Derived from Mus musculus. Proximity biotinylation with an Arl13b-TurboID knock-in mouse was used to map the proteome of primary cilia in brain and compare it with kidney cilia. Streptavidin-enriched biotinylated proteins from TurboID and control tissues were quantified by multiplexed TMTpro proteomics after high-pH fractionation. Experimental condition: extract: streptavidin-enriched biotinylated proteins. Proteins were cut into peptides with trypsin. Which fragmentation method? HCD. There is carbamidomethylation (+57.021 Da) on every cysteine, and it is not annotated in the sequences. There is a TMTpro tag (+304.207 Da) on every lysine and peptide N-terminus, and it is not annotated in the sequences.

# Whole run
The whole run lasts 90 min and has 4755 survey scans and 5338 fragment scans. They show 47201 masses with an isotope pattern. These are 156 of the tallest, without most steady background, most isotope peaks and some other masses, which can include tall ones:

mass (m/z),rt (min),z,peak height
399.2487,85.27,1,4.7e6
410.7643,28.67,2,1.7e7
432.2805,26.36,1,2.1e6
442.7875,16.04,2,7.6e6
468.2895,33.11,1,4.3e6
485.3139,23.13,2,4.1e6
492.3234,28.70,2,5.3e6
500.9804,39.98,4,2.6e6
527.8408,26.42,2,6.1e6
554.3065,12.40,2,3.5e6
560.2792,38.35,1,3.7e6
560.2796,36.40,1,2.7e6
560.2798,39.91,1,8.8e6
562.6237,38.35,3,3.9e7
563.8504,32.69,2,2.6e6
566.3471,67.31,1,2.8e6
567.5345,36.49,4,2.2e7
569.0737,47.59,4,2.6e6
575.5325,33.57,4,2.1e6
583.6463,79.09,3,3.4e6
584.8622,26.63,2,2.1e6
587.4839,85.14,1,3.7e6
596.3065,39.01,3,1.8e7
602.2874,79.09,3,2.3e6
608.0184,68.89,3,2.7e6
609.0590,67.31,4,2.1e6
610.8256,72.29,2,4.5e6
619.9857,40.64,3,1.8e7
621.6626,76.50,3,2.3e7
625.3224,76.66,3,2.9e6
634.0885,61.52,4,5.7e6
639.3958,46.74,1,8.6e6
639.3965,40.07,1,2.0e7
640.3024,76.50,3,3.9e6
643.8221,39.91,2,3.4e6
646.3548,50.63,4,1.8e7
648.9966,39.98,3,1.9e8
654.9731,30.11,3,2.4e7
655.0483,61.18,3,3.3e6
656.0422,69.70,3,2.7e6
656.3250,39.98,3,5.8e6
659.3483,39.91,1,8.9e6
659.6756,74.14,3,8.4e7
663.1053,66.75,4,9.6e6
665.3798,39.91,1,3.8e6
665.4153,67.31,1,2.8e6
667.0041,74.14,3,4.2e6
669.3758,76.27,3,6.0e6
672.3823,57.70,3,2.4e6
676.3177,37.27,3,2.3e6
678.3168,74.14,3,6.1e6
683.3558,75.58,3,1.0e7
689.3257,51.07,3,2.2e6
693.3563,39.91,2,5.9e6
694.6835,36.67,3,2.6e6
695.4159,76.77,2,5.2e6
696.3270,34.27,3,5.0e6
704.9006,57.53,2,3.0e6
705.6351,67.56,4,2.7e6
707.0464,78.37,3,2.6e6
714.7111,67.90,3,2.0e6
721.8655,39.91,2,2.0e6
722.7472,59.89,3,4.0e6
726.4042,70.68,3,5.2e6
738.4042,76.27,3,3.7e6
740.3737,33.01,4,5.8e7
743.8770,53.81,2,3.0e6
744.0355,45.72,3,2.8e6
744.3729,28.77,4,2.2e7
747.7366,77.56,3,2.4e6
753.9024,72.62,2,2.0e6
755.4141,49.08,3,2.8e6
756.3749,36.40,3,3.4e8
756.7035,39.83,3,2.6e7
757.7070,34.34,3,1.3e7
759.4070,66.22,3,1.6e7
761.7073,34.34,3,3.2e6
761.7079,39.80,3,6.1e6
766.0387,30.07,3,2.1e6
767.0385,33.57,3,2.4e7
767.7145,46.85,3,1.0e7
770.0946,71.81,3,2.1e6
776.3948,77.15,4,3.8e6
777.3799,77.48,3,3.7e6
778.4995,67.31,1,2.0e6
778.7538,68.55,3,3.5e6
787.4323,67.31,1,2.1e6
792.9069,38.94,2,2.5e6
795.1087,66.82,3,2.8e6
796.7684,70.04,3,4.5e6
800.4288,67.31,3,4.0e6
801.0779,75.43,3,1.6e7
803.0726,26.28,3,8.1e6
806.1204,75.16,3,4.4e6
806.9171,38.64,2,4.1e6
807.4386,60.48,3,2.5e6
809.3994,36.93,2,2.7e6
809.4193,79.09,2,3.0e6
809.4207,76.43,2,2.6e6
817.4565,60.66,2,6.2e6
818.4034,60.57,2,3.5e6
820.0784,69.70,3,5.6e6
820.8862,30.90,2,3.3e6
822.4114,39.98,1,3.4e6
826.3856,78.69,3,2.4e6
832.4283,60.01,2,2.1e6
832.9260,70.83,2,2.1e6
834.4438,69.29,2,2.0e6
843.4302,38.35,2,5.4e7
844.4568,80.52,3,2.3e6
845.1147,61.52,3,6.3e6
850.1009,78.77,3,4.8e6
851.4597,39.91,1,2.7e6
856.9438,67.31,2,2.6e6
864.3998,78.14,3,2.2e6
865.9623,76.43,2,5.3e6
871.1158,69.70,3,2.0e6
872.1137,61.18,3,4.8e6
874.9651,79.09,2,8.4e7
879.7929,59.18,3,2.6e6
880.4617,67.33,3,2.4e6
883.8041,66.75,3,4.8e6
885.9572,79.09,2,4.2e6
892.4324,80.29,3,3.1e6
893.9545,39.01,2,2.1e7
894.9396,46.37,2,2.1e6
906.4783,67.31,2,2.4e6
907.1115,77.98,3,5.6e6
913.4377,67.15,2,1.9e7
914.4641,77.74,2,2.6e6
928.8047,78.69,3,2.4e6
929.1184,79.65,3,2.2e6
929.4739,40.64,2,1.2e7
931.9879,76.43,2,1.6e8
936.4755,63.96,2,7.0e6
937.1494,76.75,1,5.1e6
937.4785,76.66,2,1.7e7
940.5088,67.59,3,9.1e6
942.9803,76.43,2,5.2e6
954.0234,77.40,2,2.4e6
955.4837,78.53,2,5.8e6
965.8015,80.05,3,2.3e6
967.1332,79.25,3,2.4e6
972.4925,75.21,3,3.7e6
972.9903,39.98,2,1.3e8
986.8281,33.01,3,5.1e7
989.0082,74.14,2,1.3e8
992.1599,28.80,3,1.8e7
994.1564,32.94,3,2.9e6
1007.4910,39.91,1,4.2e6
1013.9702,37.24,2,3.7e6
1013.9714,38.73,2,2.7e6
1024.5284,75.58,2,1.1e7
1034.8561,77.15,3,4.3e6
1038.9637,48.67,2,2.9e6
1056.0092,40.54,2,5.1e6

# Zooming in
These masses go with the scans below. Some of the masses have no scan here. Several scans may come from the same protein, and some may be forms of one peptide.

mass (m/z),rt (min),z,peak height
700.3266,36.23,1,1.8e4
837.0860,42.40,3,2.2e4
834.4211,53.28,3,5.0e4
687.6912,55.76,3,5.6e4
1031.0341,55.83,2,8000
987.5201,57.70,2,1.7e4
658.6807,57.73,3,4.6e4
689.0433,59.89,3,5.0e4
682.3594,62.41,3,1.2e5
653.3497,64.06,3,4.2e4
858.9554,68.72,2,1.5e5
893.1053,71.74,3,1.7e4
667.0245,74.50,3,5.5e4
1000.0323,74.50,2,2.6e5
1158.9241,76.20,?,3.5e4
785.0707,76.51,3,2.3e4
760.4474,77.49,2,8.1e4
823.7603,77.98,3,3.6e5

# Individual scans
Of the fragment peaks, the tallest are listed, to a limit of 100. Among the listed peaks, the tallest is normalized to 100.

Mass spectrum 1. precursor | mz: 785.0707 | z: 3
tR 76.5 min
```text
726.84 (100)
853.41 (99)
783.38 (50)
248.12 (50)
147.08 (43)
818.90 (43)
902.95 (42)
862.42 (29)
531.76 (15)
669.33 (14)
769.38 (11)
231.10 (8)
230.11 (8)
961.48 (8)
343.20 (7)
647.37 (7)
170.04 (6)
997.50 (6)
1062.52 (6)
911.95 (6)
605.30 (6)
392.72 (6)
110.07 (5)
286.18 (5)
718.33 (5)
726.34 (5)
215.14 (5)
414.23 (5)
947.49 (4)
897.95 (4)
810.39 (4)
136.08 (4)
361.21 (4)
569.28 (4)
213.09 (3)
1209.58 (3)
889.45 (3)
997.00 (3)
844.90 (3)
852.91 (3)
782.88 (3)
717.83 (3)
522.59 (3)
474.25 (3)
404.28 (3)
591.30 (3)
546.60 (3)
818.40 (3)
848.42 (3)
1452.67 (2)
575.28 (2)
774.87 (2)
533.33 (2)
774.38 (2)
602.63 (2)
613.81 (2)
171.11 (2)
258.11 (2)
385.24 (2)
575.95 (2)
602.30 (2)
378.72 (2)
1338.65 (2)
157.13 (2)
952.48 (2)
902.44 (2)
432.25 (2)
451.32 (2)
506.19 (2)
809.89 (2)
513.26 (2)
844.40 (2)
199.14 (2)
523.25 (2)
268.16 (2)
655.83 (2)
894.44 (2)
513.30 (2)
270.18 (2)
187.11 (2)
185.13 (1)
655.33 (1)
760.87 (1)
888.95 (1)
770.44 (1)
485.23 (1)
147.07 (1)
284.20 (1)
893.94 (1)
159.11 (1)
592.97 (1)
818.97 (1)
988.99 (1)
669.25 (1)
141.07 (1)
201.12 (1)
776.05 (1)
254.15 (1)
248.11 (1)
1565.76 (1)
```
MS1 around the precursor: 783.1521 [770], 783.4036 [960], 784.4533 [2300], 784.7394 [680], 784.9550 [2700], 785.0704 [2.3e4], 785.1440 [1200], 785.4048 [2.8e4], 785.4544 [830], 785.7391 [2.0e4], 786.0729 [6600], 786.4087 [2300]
Peak labels: y1 +Q (147.08), y2 +T (248.12), y3 +L (361.21), y4 +A (432.25), b1 +V (404.28), b2 +E (533.33), b3 +N (647.37), b4²⁺ +H (392.72), b5 +Y (947.49), b5²⁺ (474.25), b6 +D (1062.52), b6²⁺ (531.76), b7 +F (1209.58), b7²⁺ (605.30), b8²⁺ +Q (669.33), b9 +D (1452.67), b9²⁺ (726.84), b10 +I (1565.76), b10²⁺ (783.38), b11²⁺ +A (818.90), b12²⁺ +S (862.42), b13²⁺ +V (911.95), b14²⁺ +V (961.48), b15²⁺ +A (997.00), y2-H2O (230.11), y2-NH3 (231.10), y3-H2O (343.20), y4-H2O (414.23), y5-H2O (513.30), y8-H2O (770.44), b6-NH3²⁺ (523.25), b9-H2O²⁺ (717.83), b9-NH3²⁺ (718.33), b10-H2O²⁺ (774.38), b10-NH3²⁺ (774.87), b11-H2O²⁺ (809.89), b11-NH3²⁺ (810.39), b12-H2O²⁺ (853.41), b13-H2O²⁺ (902.95), b14-H2O²⁺ (952.48), int(IA-CO) (157.13), int(SV-CO) (159.11), int(VA) (171.11), int(IA) (185.13), int(SV) (187.11), int(VV) (199.14), int(LT) (215.14), int(SVV-H2O) (268.16), int(VVA) (270.18), int(VAL) (284.20), int(SVV) (286.18), int(VALT) (385.24), int(DFQD) (506.19), H immonium (110.07), Y immonium (136.08), b15²⁺ M+1 (997.50)
Rank 1: VENHYDFQDIASVVALTQ
Chance of being right: 0.99

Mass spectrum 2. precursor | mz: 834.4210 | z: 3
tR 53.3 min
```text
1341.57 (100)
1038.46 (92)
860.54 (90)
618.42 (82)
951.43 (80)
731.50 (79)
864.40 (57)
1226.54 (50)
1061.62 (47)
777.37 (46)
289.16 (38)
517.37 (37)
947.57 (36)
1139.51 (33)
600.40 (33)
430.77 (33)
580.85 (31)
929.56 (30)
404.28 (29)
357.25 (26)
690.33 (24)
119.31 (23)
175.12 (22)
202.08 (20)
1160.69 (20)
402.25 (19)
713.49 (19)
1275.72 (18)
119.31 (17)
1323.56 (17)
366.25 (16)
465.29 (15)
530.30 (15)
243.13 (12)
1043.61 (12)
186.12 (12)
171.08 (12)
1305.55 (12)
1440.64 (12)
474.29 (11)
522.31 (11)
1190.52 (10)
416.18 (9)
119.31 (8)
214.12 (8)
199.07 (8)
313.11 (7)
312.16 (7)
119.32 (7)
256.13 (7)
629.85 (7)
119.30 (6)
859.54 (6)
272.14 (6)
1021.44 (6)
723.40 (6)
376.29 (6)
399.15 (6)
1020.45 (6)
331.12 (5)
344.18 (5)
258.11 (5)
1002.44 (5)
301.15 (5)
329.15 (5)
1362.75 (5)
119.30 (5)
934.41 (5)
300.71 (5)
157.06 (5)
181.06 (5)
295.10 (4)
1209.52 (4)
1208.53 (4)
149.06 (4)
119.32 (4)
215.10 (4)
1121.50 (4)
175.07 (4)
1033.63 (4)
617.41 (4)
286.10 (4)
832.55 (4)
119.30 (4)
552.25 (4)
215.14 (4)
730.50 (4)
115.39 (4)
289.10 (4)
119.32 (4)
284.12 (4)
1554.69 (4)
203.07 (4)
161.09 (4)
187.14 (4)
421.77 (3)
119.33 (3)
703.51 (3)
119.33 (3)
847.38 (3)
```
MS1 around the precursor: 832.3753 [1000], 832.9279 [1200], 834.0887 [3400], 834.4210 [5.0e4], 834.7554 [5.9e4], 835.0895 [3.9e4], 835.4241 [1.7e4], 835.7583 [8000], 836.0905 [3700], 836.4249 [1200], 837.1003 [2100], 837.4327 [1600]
Peak labels: y1 +R (175.12), y2 +N (289.16), y3 +I (402.25), y4 +Q (530.30), y5 +C (690.33), y6 +S (777.37), y7 +S (864.40), y8 +S (951.43), y9 +S (1038.46), y10 +T (1139.51), y11 +S (1226.54), y12 +D (1341.57), y13 +V (1440.64), y14 +N (1554.69), b1 +V (404.28), b2 +L (517.37), b3 +T (618.42), b4 +L (731.50), b5 +E (860.54), b6 +S (947.57), b7 +N (1061.62), b8 +V (1160.69), b9 +D (1275.72), b10 +S (1362.75), y2-NH3 (272.14), y7-NH3 (847.38), y8-NH3 (934.41), y9-H2O (1020.45), y9-NH3 (1021.44), y10-H2O (1121.50), y11-H2O (1208.53), y11-NH3 (1209.52), y12-H2O (1323.56), b3-H2O (600.40), b4-H2O (713.49), b6-H2O (929.56), b7-H2O (1043.61), a1 (376.29), a4 (703.51), a5 (832.55), a7 (1033.63), int(SS-H2O) (157.06), int(SS) (175.07), int(NV-CO) (186.12), int(LT-CO) (187.14), int(SN) (202.08), int(DS) (203.07), int(NV) (214.12), int(VD) (215.10), int(LT) (215.14), int(LE) (243.13), int(CQ) (289.10), int(SNV) (301.15), int(ESN-H2O) (313.11), int(NVD) (329.15), int(ESN) (331.12), int(TLE) (344.18), int(SNVD) (416.18)
Rank 1: VLTLESNVDSTSSSSCQINR
Chance of being right: 0.99

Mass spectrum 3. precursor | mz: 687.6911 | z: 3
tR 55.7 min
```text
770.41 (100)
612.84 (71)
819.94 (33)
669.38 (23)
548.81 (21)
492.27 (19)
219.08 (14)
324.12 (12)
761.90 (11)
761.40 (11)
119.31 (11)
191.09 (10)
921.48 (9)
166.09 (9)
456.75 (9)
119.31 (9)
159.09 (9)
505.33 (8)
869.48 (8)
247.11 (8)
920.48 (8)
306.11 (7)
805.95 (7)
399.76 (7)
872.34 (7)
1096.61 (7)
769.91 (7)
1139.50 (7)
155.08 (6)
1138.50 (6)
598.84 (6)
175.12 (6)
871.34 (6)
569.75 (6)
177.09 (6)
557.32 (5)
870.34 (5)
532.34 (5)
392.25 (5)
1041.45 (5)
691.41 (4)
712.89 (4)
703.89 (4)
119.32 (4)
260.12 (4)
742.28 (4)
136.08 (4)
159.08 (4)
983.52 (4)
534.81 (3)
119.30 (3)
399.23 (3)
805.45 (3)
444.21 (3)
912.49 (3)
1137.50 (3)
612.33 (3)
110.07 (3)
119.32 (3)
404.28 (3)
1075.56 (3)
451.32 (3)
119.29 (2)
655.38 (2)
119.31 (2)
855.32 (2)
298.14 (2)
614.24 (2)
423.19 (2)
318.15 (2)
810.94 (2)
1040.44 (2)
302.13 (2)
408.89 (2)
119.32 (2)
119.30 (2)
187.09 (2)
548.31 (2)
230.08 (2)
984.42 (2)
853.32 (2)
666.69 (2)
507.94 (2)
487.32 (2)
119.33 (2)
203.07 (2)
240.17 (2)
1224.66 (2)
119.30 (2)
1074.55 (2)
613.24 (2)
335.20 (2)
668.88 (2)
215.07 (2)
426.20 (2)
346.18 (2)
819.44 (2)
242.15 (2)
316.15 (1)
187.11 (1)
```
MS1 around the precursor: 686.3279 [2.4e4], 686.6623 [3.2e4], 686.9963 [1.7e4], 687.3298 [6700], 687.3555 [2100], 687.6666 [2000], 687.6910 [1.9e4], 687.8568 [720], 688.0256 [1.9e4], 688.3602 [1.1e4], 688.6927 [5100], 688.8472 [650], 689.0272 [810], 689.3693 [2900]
Peak labels: y2 +AS (177.09), y3 +M(ox) (324.12), y4 +V (423.19), b1 +V (404.28), b2 +Q (532.34), b3²⁺ +H (335.20), b4²⁺ +Q (399.23), b5 +D (912.49), b5²⁺ (456.75), b6 +A (983.52), b6²⁺ (492.27), b7 +L (1096.61), b7²⁺ (548.81), b8 +Q (1224.66), b8²⁺ (612.84), b9²⁺ +I (669.38), b10²⁺ +S (712.89), b11²⁺ +D (770.41), b12²⁺ +V (819.94), b13²⁺ +V (869.48), y2-H2O (159.08), y3-CH4SO (260.12), y3-H2O (306.11), b10-H2O²⁺ (703.89), b11-H2O²⁺ (761.40), b12-H2O²⁺ (810.94), int(M(ox)A-CO) (191.09), int(SD) (203.07), int(M(ox)A) (219.08), int(LQ) (242.15), int(VM(ox)) (247.11), int(ISD-H2O) (298.14), int(SDV) (302.13), int(ISD) (316.15), int(VM(ox)A) (318.15), int(VVM(ox)) (346.18), int(QISD) (444.21), H immonium (110.07), b11-H2O²⁺ M+1 (761.90)
Rank 1: VQHQDALQISDVVM(ox)AS
Chance of being right: 0.99

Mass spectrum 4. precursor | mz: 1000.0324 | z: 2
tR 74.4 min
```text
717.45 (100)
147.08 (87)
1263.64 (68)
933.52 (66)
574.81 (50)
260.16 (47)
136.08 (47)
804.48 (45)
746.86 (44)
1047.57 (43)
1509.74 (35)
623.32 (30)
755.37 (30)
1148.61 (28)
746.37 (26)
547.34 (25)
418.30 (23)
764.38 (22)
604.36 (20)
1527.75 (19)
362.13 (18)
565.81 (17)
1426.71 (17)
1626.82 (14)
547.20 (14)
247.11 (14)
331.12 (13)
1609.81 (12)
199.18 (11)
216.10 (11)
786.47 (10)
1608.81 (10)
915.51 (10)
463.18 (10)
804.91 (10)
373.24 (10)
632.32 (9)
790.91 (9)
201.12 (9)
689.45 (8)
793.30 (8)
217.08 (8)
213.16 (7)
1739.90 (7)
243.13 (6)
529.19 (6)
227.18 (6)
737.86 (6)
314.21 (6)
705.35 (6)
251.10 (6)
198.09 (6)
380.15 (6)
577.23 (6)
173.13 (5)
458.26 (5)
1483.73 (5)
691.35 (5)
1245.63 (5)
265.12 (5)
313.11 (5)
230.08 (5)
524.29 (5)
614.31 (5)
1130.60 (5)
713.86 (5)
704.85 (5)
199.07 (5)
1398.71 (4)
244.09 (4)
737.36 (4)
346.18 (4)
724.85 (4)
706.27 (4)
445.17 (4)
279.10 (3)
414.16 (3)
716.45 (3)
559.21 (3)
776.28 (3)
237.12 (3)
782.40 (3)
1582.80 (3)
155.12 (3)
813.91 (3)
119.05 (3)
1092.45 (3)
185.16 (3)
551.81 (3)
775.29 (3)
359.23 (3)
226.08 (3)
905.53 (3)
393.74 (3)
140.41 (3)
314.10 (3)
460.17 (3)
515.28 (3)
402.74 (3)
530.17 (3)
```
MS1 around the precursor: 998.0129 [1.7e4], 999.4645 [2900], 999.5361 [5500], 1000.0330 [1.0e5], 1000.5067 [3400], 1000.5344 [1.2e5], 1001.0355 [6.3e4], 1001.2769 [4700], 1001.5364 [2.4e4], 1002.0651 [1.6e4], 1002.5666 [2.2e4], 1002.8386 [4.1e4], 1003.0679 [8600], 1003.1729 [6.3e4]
Peak labels: y1 +Q (147.08), y2 +L (260.16), y3 +L (373.24), b1 +L (418.30), b2 +E (547.34), b3 +G (604.36), b4 +L (717.45), b5 +S (804.48), b6 +E (933.52), b7 +N (1047.57), b8 +T (1148.61), b9 +D (1263.64), b10 +Y (1426.71), b11 +T (1527.75), b12 +V (1626.82), b13 +L (1739.90), y2-NH3 (243.13), b5-H2O (786.47), b6-H2O (915.51), b8-H2O (1130.60), b9-H2O (1245.63), b11-H2O (1509.74), b12-H2O (1608.81), a4 (689.45), a6 (905.53), a10 (1398.71), int(LS-CO) (173.13), int(VL-CO) (185.16), int(NT-H2O) (198.09), int(SE-H2O) (199.07), int(LL-CO) (199.18), int(LS) (201.12), int(VL) (213.16), int(NT) (216.10), int(SE) (217.08), int(EN-H2O) (226.08), int(LL) (227.18), int(YT-CO) (237.12), int(EN) (244.09), int(YT-H2O) (247.11), int(DY-CO) (251.10), int(YT) (265.12), int(DY) (279.10), int(SEN-H2O) (313.11), int(TVL) (314.21), int(SEN) (331.12), int(TDY-H2O) (362.13), int(TDY) (380.15), int(ENTD) (460.17), Y immonium (136.08), b12-H2O M+1 (1609.81)
Rank 1: LEGLSENTDYTVLLQ
Chance of being right: 0.99

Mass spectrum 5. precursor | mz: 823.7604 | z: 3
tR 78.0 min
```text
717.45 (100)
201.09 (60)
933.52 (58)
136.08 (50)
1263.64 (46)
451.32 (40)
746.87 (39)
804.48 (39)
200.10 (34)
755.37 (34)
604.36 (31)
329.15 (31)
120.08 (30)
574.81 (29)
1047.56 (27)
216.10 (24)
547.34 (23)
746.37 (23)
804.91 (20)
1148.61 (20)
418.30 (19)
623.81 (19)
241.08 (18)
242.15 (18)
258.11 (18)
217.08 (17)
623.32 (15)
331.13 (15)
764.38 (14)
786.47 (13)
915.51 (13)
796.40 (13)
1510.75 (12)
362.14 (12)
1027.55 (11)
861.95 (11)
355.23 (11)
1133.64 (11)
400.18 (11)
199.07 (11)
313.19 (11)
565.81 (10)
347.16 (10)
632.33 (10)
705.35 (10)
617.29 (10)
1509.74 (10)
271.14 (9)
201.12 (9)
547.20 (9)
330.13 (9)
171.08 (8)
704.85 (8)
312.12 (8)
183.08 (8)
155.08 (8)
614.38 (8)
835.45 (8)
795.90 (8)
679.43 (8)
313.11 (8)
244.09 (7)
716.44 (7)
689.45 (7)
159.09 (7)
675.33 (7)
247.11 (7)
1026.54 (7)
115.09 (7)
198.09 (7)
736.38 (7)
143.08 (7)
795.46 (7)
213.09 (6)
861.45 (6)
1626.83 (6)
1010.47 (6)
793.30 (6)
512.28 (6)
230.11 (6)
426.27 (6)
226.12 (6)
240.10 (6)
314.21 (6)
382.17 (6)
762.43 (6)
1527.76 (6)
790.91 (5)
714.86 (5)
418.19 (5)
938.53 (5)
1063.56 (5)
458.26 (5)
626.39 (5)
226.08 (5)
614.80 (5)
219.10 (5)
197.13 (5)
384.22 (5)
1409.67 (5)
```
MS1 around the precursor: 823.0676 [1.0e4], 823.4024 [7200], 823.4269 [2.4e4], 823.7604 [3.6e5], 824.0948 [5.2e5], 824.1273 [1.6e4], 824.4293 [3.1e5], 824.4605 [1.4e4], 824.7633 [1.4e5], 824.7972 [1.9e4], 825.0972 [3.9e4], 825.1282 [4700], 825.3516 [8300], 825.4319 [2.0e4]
Compared with scan 4, this peptide measures about 470.21 Da heavier. Recurring here: that scan's b4, b5, b6, b7, b8, b9, b11 and b12. Shifted by that mass: scan 4's y1 to 617.29 (y6 here).
Peak labels: y2 +EA (219.10), y3 +Q (347.16), y4 +A (418.19), y6 +QA (617.29), b1 +L (418.30), b2 +E (547.34), b3 +G (604.36), b4 +L (717.45), b5 +S (804.48), b6 +E (933.52), b7 +N (1047.56), b8 +T (1148.61), b9 +D (1263.64), b11 +YT (1527.76), b12 +V (1626.83), y2-H2O (201.09), y3-H2O (329.15), y3-NH3 (330.13), y4-H2O (400.18), y10-NH3 (1026.54), b5-H2O (786.47), b6-H2O (915.51), b10-NH3 (1409.67), b11-H2O (1509.74), a4 (689.45), int(AA-CO) (115.09), int(AA) (143.08), int(NT-H2O) (198.09), int(SE-H2O) (199.07), int(QA) (200.10), int(LS) (201.12), int(NT) (216.10), int(SE) (217.08), int(EN-H2O) (226.08), int(QE-CO) (230.11), int(QE-H2O) (240.10), int(LQ) (242.15), int(EN) (244.09), int(QE) (258.11), int(QAA) (271.14), int(SEN-H2O) (313.11), int(LQA) (313.19), int(TVL) (314.21), int(SEN) (331.13), int(LLQ) (355.23), int(LQAA) (384.22), int(LLQA) (426.27), Y immonium (136.08), b11-H2O M+1 (1510.75)
Rank 1: LEGLSENTDYTVLLQAAQEA
Chance of being right: 0.99

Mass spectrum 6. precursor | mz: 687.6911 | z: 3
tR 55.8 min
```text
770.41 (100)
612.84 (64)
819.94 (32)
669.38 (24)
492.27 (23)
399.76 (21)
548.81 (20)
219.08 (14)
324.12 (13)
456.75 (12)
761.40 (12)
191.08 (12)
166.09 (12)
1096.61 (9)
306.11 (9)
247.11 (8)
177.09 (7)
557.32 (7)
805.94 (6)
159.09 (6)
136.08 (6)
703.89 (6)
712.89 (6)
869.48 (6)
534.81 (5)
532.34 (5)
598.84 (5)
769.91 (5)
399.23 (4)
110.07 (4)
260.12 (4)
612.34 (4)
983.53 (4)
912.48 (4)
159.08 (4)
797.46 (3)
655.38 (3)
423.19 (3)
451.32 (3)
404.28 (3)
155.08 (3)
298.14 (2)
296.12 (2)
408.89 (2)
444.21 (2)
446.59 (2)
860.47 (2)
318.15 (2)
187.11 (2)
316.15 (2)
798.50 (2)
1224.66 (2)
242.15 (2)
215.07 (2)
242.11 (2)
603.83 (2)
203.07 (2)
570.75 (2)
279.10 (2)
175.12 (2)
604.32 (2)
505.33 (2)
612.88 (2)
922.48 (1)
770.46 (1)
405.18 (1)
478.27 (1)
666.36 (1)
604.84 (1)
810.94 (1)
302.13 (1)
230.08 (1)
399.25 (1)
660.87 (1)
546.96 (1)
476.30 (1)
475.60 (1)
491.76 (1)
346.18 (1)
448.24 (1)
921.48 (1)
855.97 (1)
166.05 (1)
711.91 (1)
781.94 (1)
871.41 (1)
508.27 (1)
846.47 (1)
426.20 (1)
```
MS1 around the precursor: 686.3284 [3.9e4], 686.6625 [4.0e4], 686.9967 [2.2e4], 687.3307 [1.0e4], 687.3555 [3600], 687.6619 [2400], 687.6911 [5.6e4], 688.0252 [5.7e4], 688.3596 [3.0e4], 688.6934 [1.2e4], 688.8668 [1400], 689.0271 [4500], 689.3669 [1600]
The same precursor as scan 3 and at about the same time. The peaks in common include that scan's b9²⁺, b10²⁺, b11²⁺, b12²⁺, b13²⁺, y2, y3 and y4.
Peak labels: y2 +AS (177.09), y3 +M(ox) (324.12), y4 +V (423.19), b1 +V (404.28), b2 +Q (532.34), b4 +HQ (797.46), b4²⁺ (399.23), b5 +D (912.48), b5²⁺ (456.75), b6 +A (983.53), b6²⁺ (492.27), b7 +L (1096.61), b7²⁺ (548.81), b8 +Q (1224.66), b8²⁺ (612.84), b9²⁺ +I (669.38), b10²⁺ +S (712.89), b11²⁺ +D (770.41), b12²⁺ +V (819.94), b13²⁺ +V (869.48), y2-H2O (159.08), y3-CH4SO (260.12), y3-H2O (306.11), y4-H2O (405.18), b8-H2O²⁺ (603.83), b8-NH3²⁺ (604.32), b9-NH3²⁺ (660.87), b10-H2O²⁺ (703.89), b11-H2O²⁺ (761.40), b12-H2O²⁺ (810.94), b13-H2O²⁺ (860.47), precursor-CH4SO³⁺ (666.36), int(M(ox)A-CO) (191.08), int(SD) (203.07), int(M(ox)A) (219.08), int(LQ) (242.15), int(VM(ox)) (247.11), int(ISD-H2O) (298.14), int(SDV) (302.13), int(ISD) (316.15), int(VM(ox)A) (318.15), int(VVM(ox)) (346.18), int(QISD) (444.21), H immonium (110.07)
Rank 1: VQHQDALQISDVVM(ox)AS
Chance of being right: 0.99

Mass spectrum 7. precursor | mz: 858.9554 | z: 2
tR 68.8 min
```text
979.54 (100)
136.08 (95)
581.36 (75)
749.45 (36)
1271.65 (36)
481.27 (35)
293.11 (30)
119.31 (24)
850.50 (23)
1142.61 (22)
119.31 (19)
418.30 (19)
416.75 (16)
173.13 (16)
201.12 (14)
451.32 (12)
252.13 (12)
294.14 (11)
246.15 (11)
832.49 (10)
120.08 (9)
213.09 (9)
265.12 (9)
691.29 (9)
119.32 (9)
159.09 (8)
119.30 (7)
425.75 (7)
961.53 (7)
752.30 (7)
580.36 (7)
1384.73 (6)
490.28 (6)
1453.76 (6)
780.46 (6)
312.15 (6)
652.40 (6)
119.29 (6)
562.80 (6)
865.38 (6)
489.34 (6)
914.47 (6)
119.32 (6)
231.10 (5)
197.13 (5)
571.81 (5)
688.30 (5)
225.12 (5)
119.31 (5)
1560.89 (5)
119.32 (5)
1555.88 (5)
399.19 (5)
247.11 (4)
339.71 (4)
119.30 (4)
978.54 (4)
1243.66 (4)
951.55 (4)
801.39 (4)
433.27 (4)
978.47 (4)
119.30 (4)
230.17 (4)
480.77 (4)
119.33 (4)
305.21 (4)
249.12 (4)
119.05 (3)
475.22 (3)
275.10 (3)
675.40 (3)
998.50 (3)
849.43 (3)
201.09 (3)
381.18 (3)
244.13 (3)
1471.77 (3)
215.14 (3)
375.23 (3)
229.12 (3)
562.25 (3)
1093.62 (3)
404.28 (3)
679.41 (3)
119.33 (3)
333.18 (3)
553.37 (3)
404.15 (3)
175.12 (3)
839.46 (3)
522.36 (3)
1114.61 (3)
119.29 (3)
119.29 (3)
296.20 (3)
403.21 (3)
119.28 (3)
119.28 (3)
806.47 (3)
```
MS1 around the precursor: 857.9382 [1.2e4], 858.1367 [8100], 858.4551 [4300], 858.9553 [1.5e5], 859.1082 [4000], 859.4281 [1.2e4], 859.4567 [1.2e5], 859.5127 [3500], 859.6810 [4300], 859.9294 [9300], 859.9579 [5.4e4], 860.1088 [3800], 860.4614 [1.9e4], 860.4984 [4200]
Peak labels: y2 +LN (246.15), y3 +S (333.18), b1 +L (418.30), b2 +Y (581.36), b4 +PA (749.45), b5 +T (850.50), b6 +E (979.54), b7 +Y (1142.61), b8 +E (1271.65), b9 +I (1384.73), b10 +S (1471.77), y2-NH3 (229.12), b5-H2O (832.49), b6-H2O (961.53), b10-H2O (1453.76), a2 (553.37), a6 (951.55), a7 (1114.61), a8 (1243.66), int(IS-CO) (173.13), int(IS) (201.12), int(TE-H2O) (213.09), int(TE) (231.10), int(EY-CO) (265.12), int(EY-H2O) (275.10), int(EY) (293.11), int(PATE) (399.19), int(PATEY) (562.25), int(PATEYE) (691.29), Y immonium (136.08), intact tag (305.21)
Rank 1: LYPATEYEISLN
Chance of being right: 0.99

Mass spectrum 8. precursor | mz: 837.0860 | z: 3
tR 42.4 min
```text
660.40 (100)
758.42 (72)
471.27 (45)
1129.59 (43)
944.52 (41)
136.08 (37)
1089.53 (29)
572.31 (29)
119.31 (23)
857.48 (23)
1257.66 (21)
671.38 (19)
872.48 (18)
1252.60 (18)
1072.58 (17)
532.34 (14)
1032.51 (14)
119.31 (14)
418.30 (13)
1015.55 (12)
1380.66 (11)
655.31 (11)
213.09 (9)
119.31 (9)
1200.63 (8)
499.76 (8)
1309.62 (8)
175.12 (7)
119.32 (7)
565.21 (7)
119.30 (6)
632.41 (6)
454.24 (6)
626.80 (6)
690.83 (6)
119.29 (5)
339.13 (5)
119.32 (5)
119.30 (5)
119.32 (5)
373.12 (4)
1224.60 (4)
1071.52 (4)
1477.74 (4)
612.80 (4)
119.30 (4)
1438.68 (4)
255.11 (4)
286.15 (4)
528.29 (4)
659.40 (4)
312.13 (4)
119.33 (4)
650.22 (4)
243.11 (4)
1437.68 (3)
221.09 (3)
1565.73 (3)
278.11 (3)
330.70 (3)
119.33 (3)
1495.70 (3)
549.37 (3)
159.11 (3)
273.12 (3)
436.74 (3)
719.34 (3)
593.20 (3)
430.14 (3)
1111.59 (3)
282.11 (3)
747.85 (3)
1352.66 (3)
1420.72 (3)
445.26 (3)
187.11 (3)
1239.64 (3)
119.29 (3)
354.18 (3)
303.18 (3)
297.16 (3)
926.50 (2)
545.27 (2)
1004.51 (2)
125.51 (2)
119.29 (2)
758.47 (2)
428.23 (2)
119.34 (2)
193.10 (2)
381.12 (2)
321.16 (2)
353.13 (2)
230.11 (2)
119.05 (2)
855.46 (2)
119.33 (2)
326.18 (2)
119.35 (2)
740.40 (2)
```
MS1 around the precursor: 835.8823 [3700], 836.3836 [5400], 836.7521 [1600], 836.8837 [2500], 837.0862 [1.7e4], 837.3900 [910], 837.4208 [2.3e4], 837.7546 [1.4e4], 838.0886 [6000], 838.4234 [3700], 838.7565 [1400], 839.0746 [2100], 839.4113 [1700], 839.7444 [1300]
Peak labels: y1 +R (175.12), y2 +Q (303.18), y4 +PA (471.27), y5 +T (572.31), y6 +V (671.38), y7 +S (758.42), y8 +V (857.48), y9 +S (944.52), y10 +A (1015.55), y11 +G (1072.58), y12 +G (1129.59), y13 +A (1200.63), y14 +G (1257.66), y15 +Y (1420.72), y16 +G (1477.74), b1 +L (418.30), b2 +N (532.34), b3 +Q (660.40), b5 +PD (872.48), b6 +C (1032.51), b7 +G (1089.53), b8 +Y (1252.60), b9 +G (1309.62), b10 +A (1380.66), b11 +G (1437.68), b13 +GA (1565.73), y2-NH3 (286.15), y4-NH3 (454.24), y7-H2O (740.40), y9-H2O (926.50), y10-NH3²⁺ (499.76), y12-H2O (1111.59), y14-H2O (1239.64), b5-NH3 (855.46), b7-H2O (1071.52), a3 (632.41), a6 (1004.51), a8 (1224.60), a10 (1352.66), int(SV-CO) (159.11), int(SV) (187.11), int(GY-CO) (193.10), int(PD) (213.09), int(GY) (221.09), int(NQ) (243.11), int(GGAS) (273.12), int(GYG) (278.11), int(PAQ) (297.16), int(PDC) (373.12), int(CGY) (381.12), int(PDCG) (430.14), int(PDCGY) (593.20), int(PDCGYG) (650.22), Y immonium (136.08), b11 M+1 (1438.68)
Rank 1: LNQPDCGYGAGGASVSVTPAQR
Chance of being right: 0.99

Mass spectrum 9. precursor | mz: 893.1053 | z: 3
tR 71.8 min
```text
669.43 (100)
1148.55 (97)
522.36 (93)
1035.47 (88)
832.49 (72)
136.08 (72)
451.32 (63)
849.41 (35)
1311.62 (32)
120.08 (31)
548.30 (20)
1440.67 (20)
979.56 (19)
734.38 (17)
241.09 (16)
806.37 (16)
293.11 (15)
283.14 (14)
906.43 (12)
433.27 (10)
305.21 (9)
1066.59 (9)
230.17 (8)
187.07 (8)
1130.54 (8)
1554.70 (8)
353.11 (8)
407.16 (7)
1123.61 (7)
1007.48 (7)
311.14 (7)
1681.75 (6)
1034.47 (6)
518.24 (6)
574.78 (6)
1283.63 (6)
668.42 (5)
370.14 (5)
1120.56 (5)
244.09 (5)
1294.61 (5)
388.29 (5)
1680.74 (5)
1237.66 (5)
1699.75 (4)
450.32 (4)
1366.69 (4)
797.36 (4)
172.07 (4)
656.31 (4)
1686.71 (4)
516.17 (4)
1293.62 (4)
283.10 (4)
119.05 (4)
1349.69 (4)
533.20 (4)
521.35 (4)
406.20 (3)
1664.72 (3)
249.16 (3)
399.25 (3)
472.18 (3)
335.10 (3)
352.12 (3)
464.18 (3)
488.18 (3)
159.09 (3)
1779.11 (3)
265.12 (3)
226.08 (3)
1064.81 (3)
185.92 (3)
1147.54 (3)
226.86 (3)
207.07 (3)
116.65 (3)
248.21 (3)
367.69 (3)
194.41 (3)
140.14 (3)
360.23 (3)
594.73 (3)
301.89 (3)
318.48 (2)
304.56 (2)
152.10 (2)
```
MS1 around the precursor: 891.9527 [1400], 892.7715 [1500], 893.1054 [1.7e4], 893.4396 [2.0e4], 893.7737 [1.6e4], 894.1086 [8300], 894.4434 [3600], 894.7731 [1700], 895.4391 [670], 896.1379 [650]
Peak labels: y1 +K (451.32), y2 +A (522.36), y3 +F (669.43), y4 +Y (832.49), y5 +F (979.56), y6 +S (1066.59), y7 +G (1123.61), y8 +N (1237.66), y9 +E (1366.69), b1 +Q (433.27), b2 +D (548.30), b3 +W (734.38), b4 +D (849.41), b5 +G (906.43), b6 +E (1035.47), b7 +L (1148.55), b8 +Y (1311.62), b9 +E (1440.67), b10 +N (1554.70), b7-H2O (1130.54), b8-H2O (1293.62), b12-H2O (1680.74), b12-NH3 (1681.75), a6 (1007.48), a7 (1120.56), a8 (1283.63), int(NG) (172.07), int(GE) (187.07), int(EN-H2O) (226.08), int(EN) (244.09), int(YE-CO) (265.12), int(FY-CO) (283.14), int(YE) (293.11), int(FY) (311.14), int(ELY) (406.20), int(YEN) (407.16), int(YENG) (464.18), int(WDGE) (488.18), F immonium (120.08), Y immonium (136.08), W immonium (159.09), intact tag (305.21)
Rank 1: QDWDGELYENGSFYFAK
Chance of being right: 0.99

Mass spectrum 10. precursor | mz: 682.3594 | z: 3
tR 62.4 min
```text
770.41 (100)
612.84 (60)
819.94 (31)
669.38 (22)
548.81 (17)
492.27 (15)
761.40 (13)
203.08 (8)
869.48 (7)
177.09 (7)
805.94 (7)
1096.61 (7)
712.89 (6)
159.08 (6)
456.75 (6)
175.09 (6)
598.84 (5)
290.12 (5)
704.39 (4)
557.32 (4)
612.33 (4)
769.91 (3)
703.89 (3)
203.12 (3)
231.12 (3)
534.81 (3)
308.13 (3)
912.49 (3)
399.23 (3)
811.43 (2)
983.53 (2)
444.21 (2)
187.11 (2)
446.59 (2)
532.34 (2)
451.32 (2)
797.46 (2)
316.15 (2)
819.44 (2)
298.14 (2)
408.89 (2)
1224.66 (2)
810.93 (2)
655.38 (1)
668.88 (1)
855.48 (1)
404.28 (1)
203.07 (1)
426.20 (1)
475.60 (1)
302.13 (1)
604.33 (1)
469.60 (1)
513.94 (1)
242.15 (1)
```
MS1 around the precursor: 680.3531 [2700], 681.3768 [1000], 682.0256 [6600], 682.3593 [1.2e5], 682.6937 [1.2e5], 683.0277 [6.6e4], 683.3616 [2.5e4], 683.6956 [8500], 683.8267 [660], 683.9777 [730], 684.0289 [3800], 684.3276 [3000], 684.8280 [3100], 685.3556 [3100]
Compared with scan 3, the neutral mass is about 16.00 Da lighter. Shared peaks include that scan's b8, b8²⁺, b9²⁺, b10²⁺, b11²⁺, b12²⁺, b13²⁺ and y2. Moved by the same mass: scan 3's y3 to 308.13.
Peak labels: y2 +AS (177.09), y3 +M (308.13), b1 +V (404.28), b2 +Q (532.34), b4 +HQ (797.46), b4²⁺ (399.23), b5 +D (912.49), b5²⁺ (456.75), b6 +A (983.53), b6²⁺ (492.27), b7 +L (1096.61), b7²⁺ (548.81), b8 +Q (1224.66), b8²⁺ (612.84), b9²⁺ +I (669.38), b10²⁺ +S (712.89), b11²⁺ +D (770.41), b12²⁺ +V (819.94), b13²⁺ +V (869.48), y2-H2O (159.08), y3-H2O (290.12), b8-NH3²⁺ (604.33), b10-H2O²⁺ (703.89), b11-H2O²⁺ (761.40), b12-H2O²⁺ (810.93), b12-NH3²⁺ (811.43), int(MA-CO) (175.09), int(SD) (203.07), int(MA) (203.08), int(VM-CO) (203.12), int(VM) (231.12), int(LQ) (242.15), int(ISD-H2O) (298.14), int(SDV) (302.13), int(ISD) (316.15), int(QISD) (444.21), b10-H2O²⁺ M+1 (704.39)
Rank 1: VQHQDALQISDVVMAS
Chance of being right: 0.99

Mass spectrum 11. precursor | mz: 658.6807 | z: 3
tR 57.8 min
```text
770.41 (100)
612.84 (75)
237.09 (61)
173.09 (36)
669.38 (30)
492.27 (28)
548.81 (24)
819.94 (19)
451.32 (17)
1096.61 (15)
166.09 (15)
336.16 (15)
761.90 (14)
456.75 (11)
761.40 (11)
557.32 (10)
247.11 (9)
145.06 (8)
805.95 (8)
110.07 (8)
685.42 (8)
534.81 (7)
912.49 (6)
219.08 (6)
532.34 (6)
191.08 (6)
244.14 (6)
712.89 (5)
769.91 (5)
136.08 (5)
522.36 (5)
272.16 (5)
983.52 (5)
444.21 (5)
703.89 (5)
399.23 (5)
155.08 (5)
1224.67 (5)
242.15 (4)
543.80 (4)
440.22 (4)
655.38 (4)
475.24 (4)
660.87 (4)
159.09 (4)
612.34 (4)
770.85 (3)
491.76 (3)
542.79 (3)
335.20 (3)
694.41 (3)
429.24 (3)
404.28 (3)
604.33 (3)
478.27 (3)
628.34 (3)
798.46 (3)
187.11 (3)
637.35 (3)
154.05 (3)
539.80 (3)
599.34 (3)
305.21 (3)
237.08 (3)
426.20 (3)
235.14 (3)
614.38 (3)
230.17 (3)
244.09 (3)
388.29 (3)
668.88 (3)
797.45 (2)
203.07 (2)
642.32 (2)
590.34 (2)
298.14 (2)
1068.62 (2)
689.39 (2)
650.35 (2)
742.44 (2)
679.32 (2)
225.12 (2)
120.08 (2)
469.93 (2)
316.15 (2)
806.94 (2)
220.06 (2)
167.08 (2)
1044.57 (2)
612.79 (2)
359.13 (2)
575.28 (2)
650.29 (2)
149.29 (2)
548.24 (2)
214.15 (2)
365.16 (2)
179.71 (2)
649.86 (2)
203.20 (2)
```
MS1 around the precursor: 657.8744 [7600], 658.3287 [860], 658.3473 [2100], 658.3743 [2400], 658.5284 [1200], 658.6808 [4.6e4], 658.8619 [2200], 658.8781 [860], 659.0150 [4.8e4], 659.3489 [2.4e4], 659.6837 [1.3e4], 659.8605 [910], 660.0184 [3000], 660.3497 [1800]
Relative to scan 3, the neutral mass is about 87.03 Da lighter. Shared peaks include scan 3's b7, b7²⁺, b8, b8²⁺, b9²⁺, b10²⁺, b11²⁺ and b12²⁺. Moved by the same mass: that scan's y3 to 237.09 (y2 here), y4 to 336.16 (y3 here).
Peak labels: y2 +M(ox)A (237.09), y3 +V (336.16), b1 +V (404.28), b2 +Q (532.34), b3²⁺ +H (335.20), b4 +Q (797.45), b4²⁺ (399.23), b5 +D (912.49), b5²⁺ (456.75), b6 +A (983.52), b6²⁺ (492.27), b7 +L (1096.61), b7²⁺ (548.81), b8 +Q (1224.67), b8²⁺ (612.84), b9²⁺ +I (669.38), b10²⁺ +S (712.89), b11²⁺ +D (770.41), b12²⁺ +V (819.94), y2-CH4SO (173.09), y2-H2O (219.08), y3-CH4SO (272.16), b7-H2O²⁺ (539.80), b8-NH3²⁺ (604.33), b9-NH3²⁺ (660.87), b10-H2O²⁺ (703.89), b11-H2O²⁺ (761.40), a7 (1068.62), precursor-CH4SO³⁺ (637.35), int(SD) (203.07), int(LQ-CO) (214.15), int(LQ) (242.15), int(QD) (244.09), int(VM(ox)) (247.11), int(ISD-H2O) (298.14), int(ISD) (316.15), int(QISD) (444.21), H immonium (110.07), intact tag (305.21), b11-H2O²⁺ M+1 (761.90)
Rank 1: VQHQDALQISDVVM(ox)A
Chance of being right: 0.99

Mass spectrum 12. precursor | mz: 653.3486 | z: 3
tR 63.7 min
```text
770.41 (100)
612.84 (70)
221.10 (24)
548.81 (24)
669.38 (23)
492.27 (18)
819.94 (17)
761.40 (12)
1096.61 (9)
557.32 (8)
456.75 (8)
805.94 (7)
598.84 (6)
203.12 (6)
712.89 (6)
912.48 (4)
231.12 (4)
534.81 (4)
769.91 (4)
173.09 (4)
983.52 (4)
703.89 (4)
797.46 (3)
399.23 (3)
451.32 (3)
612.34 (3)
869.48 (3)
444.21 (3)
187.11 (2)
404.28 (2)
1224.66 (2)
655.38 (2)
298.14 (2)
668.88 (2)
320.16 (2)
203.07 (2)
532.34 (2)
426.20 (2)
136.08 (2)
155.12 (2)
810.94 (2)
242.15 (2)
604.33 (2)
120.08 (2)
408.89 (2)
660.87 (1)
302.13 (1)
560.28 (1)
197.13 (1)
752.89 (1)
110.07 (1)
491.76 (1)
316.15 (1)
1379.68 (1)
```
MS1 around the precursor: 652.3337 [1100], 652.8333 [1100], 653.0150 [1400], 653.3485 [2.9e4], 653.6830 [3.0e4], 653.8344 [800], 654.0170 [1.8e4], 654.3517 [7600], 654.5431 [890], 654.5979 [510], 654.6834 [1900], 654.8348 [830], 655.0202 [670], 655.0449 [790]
Against scan 11, the neutral mass is about 16.00 Da lighter. The peaks in common include scan 11's b7, b7²⁺, b8, b8²⁺, b9²⁺, b10²⁺, b11²⁺ and b12²⁺. Shifted by that mass: scan 11's y2 to 221.10, y3 to 320.16.
Peak labels: y2 +MA (221.10), y3 +V (320.16), b1 +V (404.28), b2 +Q (532.34), b4 +HQ (797.46), b4²⁺ (399.23), b5 +D (912.48), b5²⁺ (456.75), b6 +A (983.52), b6²⁺ (492.27), b7 +L (1096.61), b7²⁺ (548.81), b8 +Q (1224.66), b8²⁺ (612.84), b9²⁺ +I (669.38), b10²⁺ +S (712.89), b11²⁺ +D (770.41), b12²⁺ +V (819.94), b13²⁺ +V (869.48), b8-NH3²⁺ (604.33), b9-NH3²⁺ (660.87), b10-H2O²⁺ (703.89), b11-H2O²⁺ (761.40), b12-H2O²⁺ (810.94), int(SD) (203.07), int(VM-CO) (203.12), int(VM) (231.12), int(LQ) (242.15), int(ISD-H2O) (298.14), int(SDV) (302.13), int(ISD) (316.15), int(QISD) (444.21), H immonium (110.07)
Rank 1: VQHQDALQISDVVMA
Chance of being right: 0.99

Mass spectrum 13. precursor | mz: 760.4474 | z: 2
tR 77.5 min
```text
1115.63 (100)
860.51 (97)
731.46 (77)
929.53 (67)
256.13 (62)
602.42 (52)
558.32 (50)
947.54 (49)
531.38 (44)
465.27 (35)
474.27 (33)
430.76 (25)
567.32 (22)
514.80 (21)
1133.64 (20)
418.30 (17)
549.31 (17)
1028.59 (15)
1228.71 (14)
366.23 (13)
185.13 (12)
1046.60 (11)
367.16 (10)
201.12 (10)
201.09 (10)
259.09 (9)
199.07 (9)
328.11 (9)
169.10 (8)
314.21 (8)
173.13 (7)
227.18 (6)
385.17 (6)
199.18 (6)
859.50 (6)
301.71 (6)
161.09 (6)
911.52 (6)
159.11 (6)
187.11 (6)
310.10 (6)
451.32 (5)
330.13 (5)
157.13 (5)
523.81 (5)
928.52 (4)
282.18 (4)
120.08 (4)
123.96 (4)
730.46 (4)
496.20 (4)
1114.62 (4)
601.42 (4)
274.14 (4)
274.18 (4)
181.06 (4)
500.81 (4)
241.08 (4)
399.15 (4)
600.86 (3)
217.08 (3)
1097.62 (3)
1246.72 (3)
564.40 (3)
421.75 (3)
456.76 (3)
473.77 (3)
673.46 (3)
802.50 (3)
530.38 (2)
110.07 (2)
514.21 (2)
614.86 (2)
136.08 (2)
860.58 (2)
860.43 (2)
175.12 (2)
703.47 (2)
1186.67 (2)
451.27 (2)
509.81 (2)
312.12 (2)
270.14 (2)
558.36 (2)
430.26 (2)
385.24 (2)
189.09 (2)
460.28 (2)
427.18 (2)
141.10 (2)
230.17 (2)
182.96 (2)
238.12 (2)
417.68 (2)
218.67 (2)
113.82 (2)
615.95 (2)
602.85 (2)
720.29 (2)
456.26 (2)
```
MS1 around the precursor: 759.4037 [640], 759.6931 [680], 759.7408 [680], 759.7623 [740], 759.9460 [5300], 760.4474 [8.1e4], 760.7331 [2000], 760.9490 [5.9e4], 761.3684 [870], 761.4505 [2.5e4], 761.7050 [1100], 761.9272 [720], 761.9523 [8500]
Peak labels: y2 +AA (161.09), y3 +L (274.18), b1 +L (418.30), b2 +I (531.38), b3 +A (602.42), b4 +E (731.46), b5 +E (860.51), b6 +S (947.54), b7 +V (1046.60), b8 +S (1133.64), b9 +L (1246.72), b6-H2O (929.53), b7-H2O (1028.59), b8-H2O (1115.63), b9-H2O (1228.71), a4 (703.47), int(IA-CO) (157.13), int(SV-CO) (159.11), int(SV-H2O) (169.10), int(SL-CO) (173.13), int(IA) (185.13), int(SV) (187.11), int(ES-CO) (189.09), int(ES-H2O) (199.07), int(LL-CO) (199.18), int(AE) (201.09), int(SL) (201.12), int(ES) (217.08), int(LL) (227.18), int(EE-H2O) (241.08), int(SVS-H2O) (256.13), int(EE) (259.09), int(SVS) (274.14), int(AEE-H2O) (312.12), int(SLL) (314.21), int(AEE) (330.13), int(SLLA) (385.24)
Rank 1: LIAEESVSLLAA
Chance of being right: 0.99

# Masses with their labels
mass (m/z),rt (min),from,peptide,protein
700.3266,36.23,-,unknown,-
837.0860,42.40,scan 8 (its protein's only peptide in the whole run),LNQPDCGYGAGGASVSVTPAQR,Nlrx1 (rests on one peptide)
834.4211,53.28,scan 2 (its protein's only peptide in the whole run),VLTLESNVDSTSSSSCQINR,Strn (rests on one peptide)
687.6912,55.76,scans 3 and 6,VQHQDALQISDVVM(ox)AS,Kpnb1
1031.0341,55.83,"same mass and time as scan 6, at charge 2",VQHQDALQISDVVM(ox)AS,Kpnb1
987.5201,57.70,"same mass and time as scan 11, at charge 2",VQHQDALQISDVVM(ox)A,Kpnb1
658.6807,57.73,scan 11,VQHQDALQISDVVM(ox)A,Kpnb1
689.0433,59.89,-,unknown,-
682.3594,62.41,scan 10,VQHQDALQISDVVMAS,Kpnb1
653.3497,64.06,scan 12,VQHQDALQISDVVMA,Kpnb1
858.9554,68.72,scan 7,LYPATEYEISLN,Tnr
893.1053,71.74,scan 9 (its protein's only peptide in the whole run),QDWDGELYENGSFYFAK,Cmas (rests on one peptide)
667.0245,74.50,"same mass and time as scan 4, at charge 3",LEGLSENTDYTVLLQ,Tnr
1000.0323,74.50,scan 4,LEGLSENTDYTVLLQ,Tnr
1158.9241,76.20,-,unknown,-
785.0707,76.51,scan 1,VENHYDFQDIASVVALTQ,Syn2
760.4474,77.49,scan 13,LIAEESVSLLAA,Mthfd1l
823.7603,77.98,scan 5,LEGLSENTDYTVLLQAAQEA,Tnr

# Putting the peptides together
- Scans 3, 6, 10, 11 and 12: 2 peptides of Importin subunit beta-1 (Kpnb1, P70168). These scans cover residues 595-610 of its 876 residues.
- Scans 4, 5 and 7: 3 peptides of Tenascin-R (Tnr, Q8BYI9). These scans cover residues 923-934 and 1096-1115 of its 1358 residues.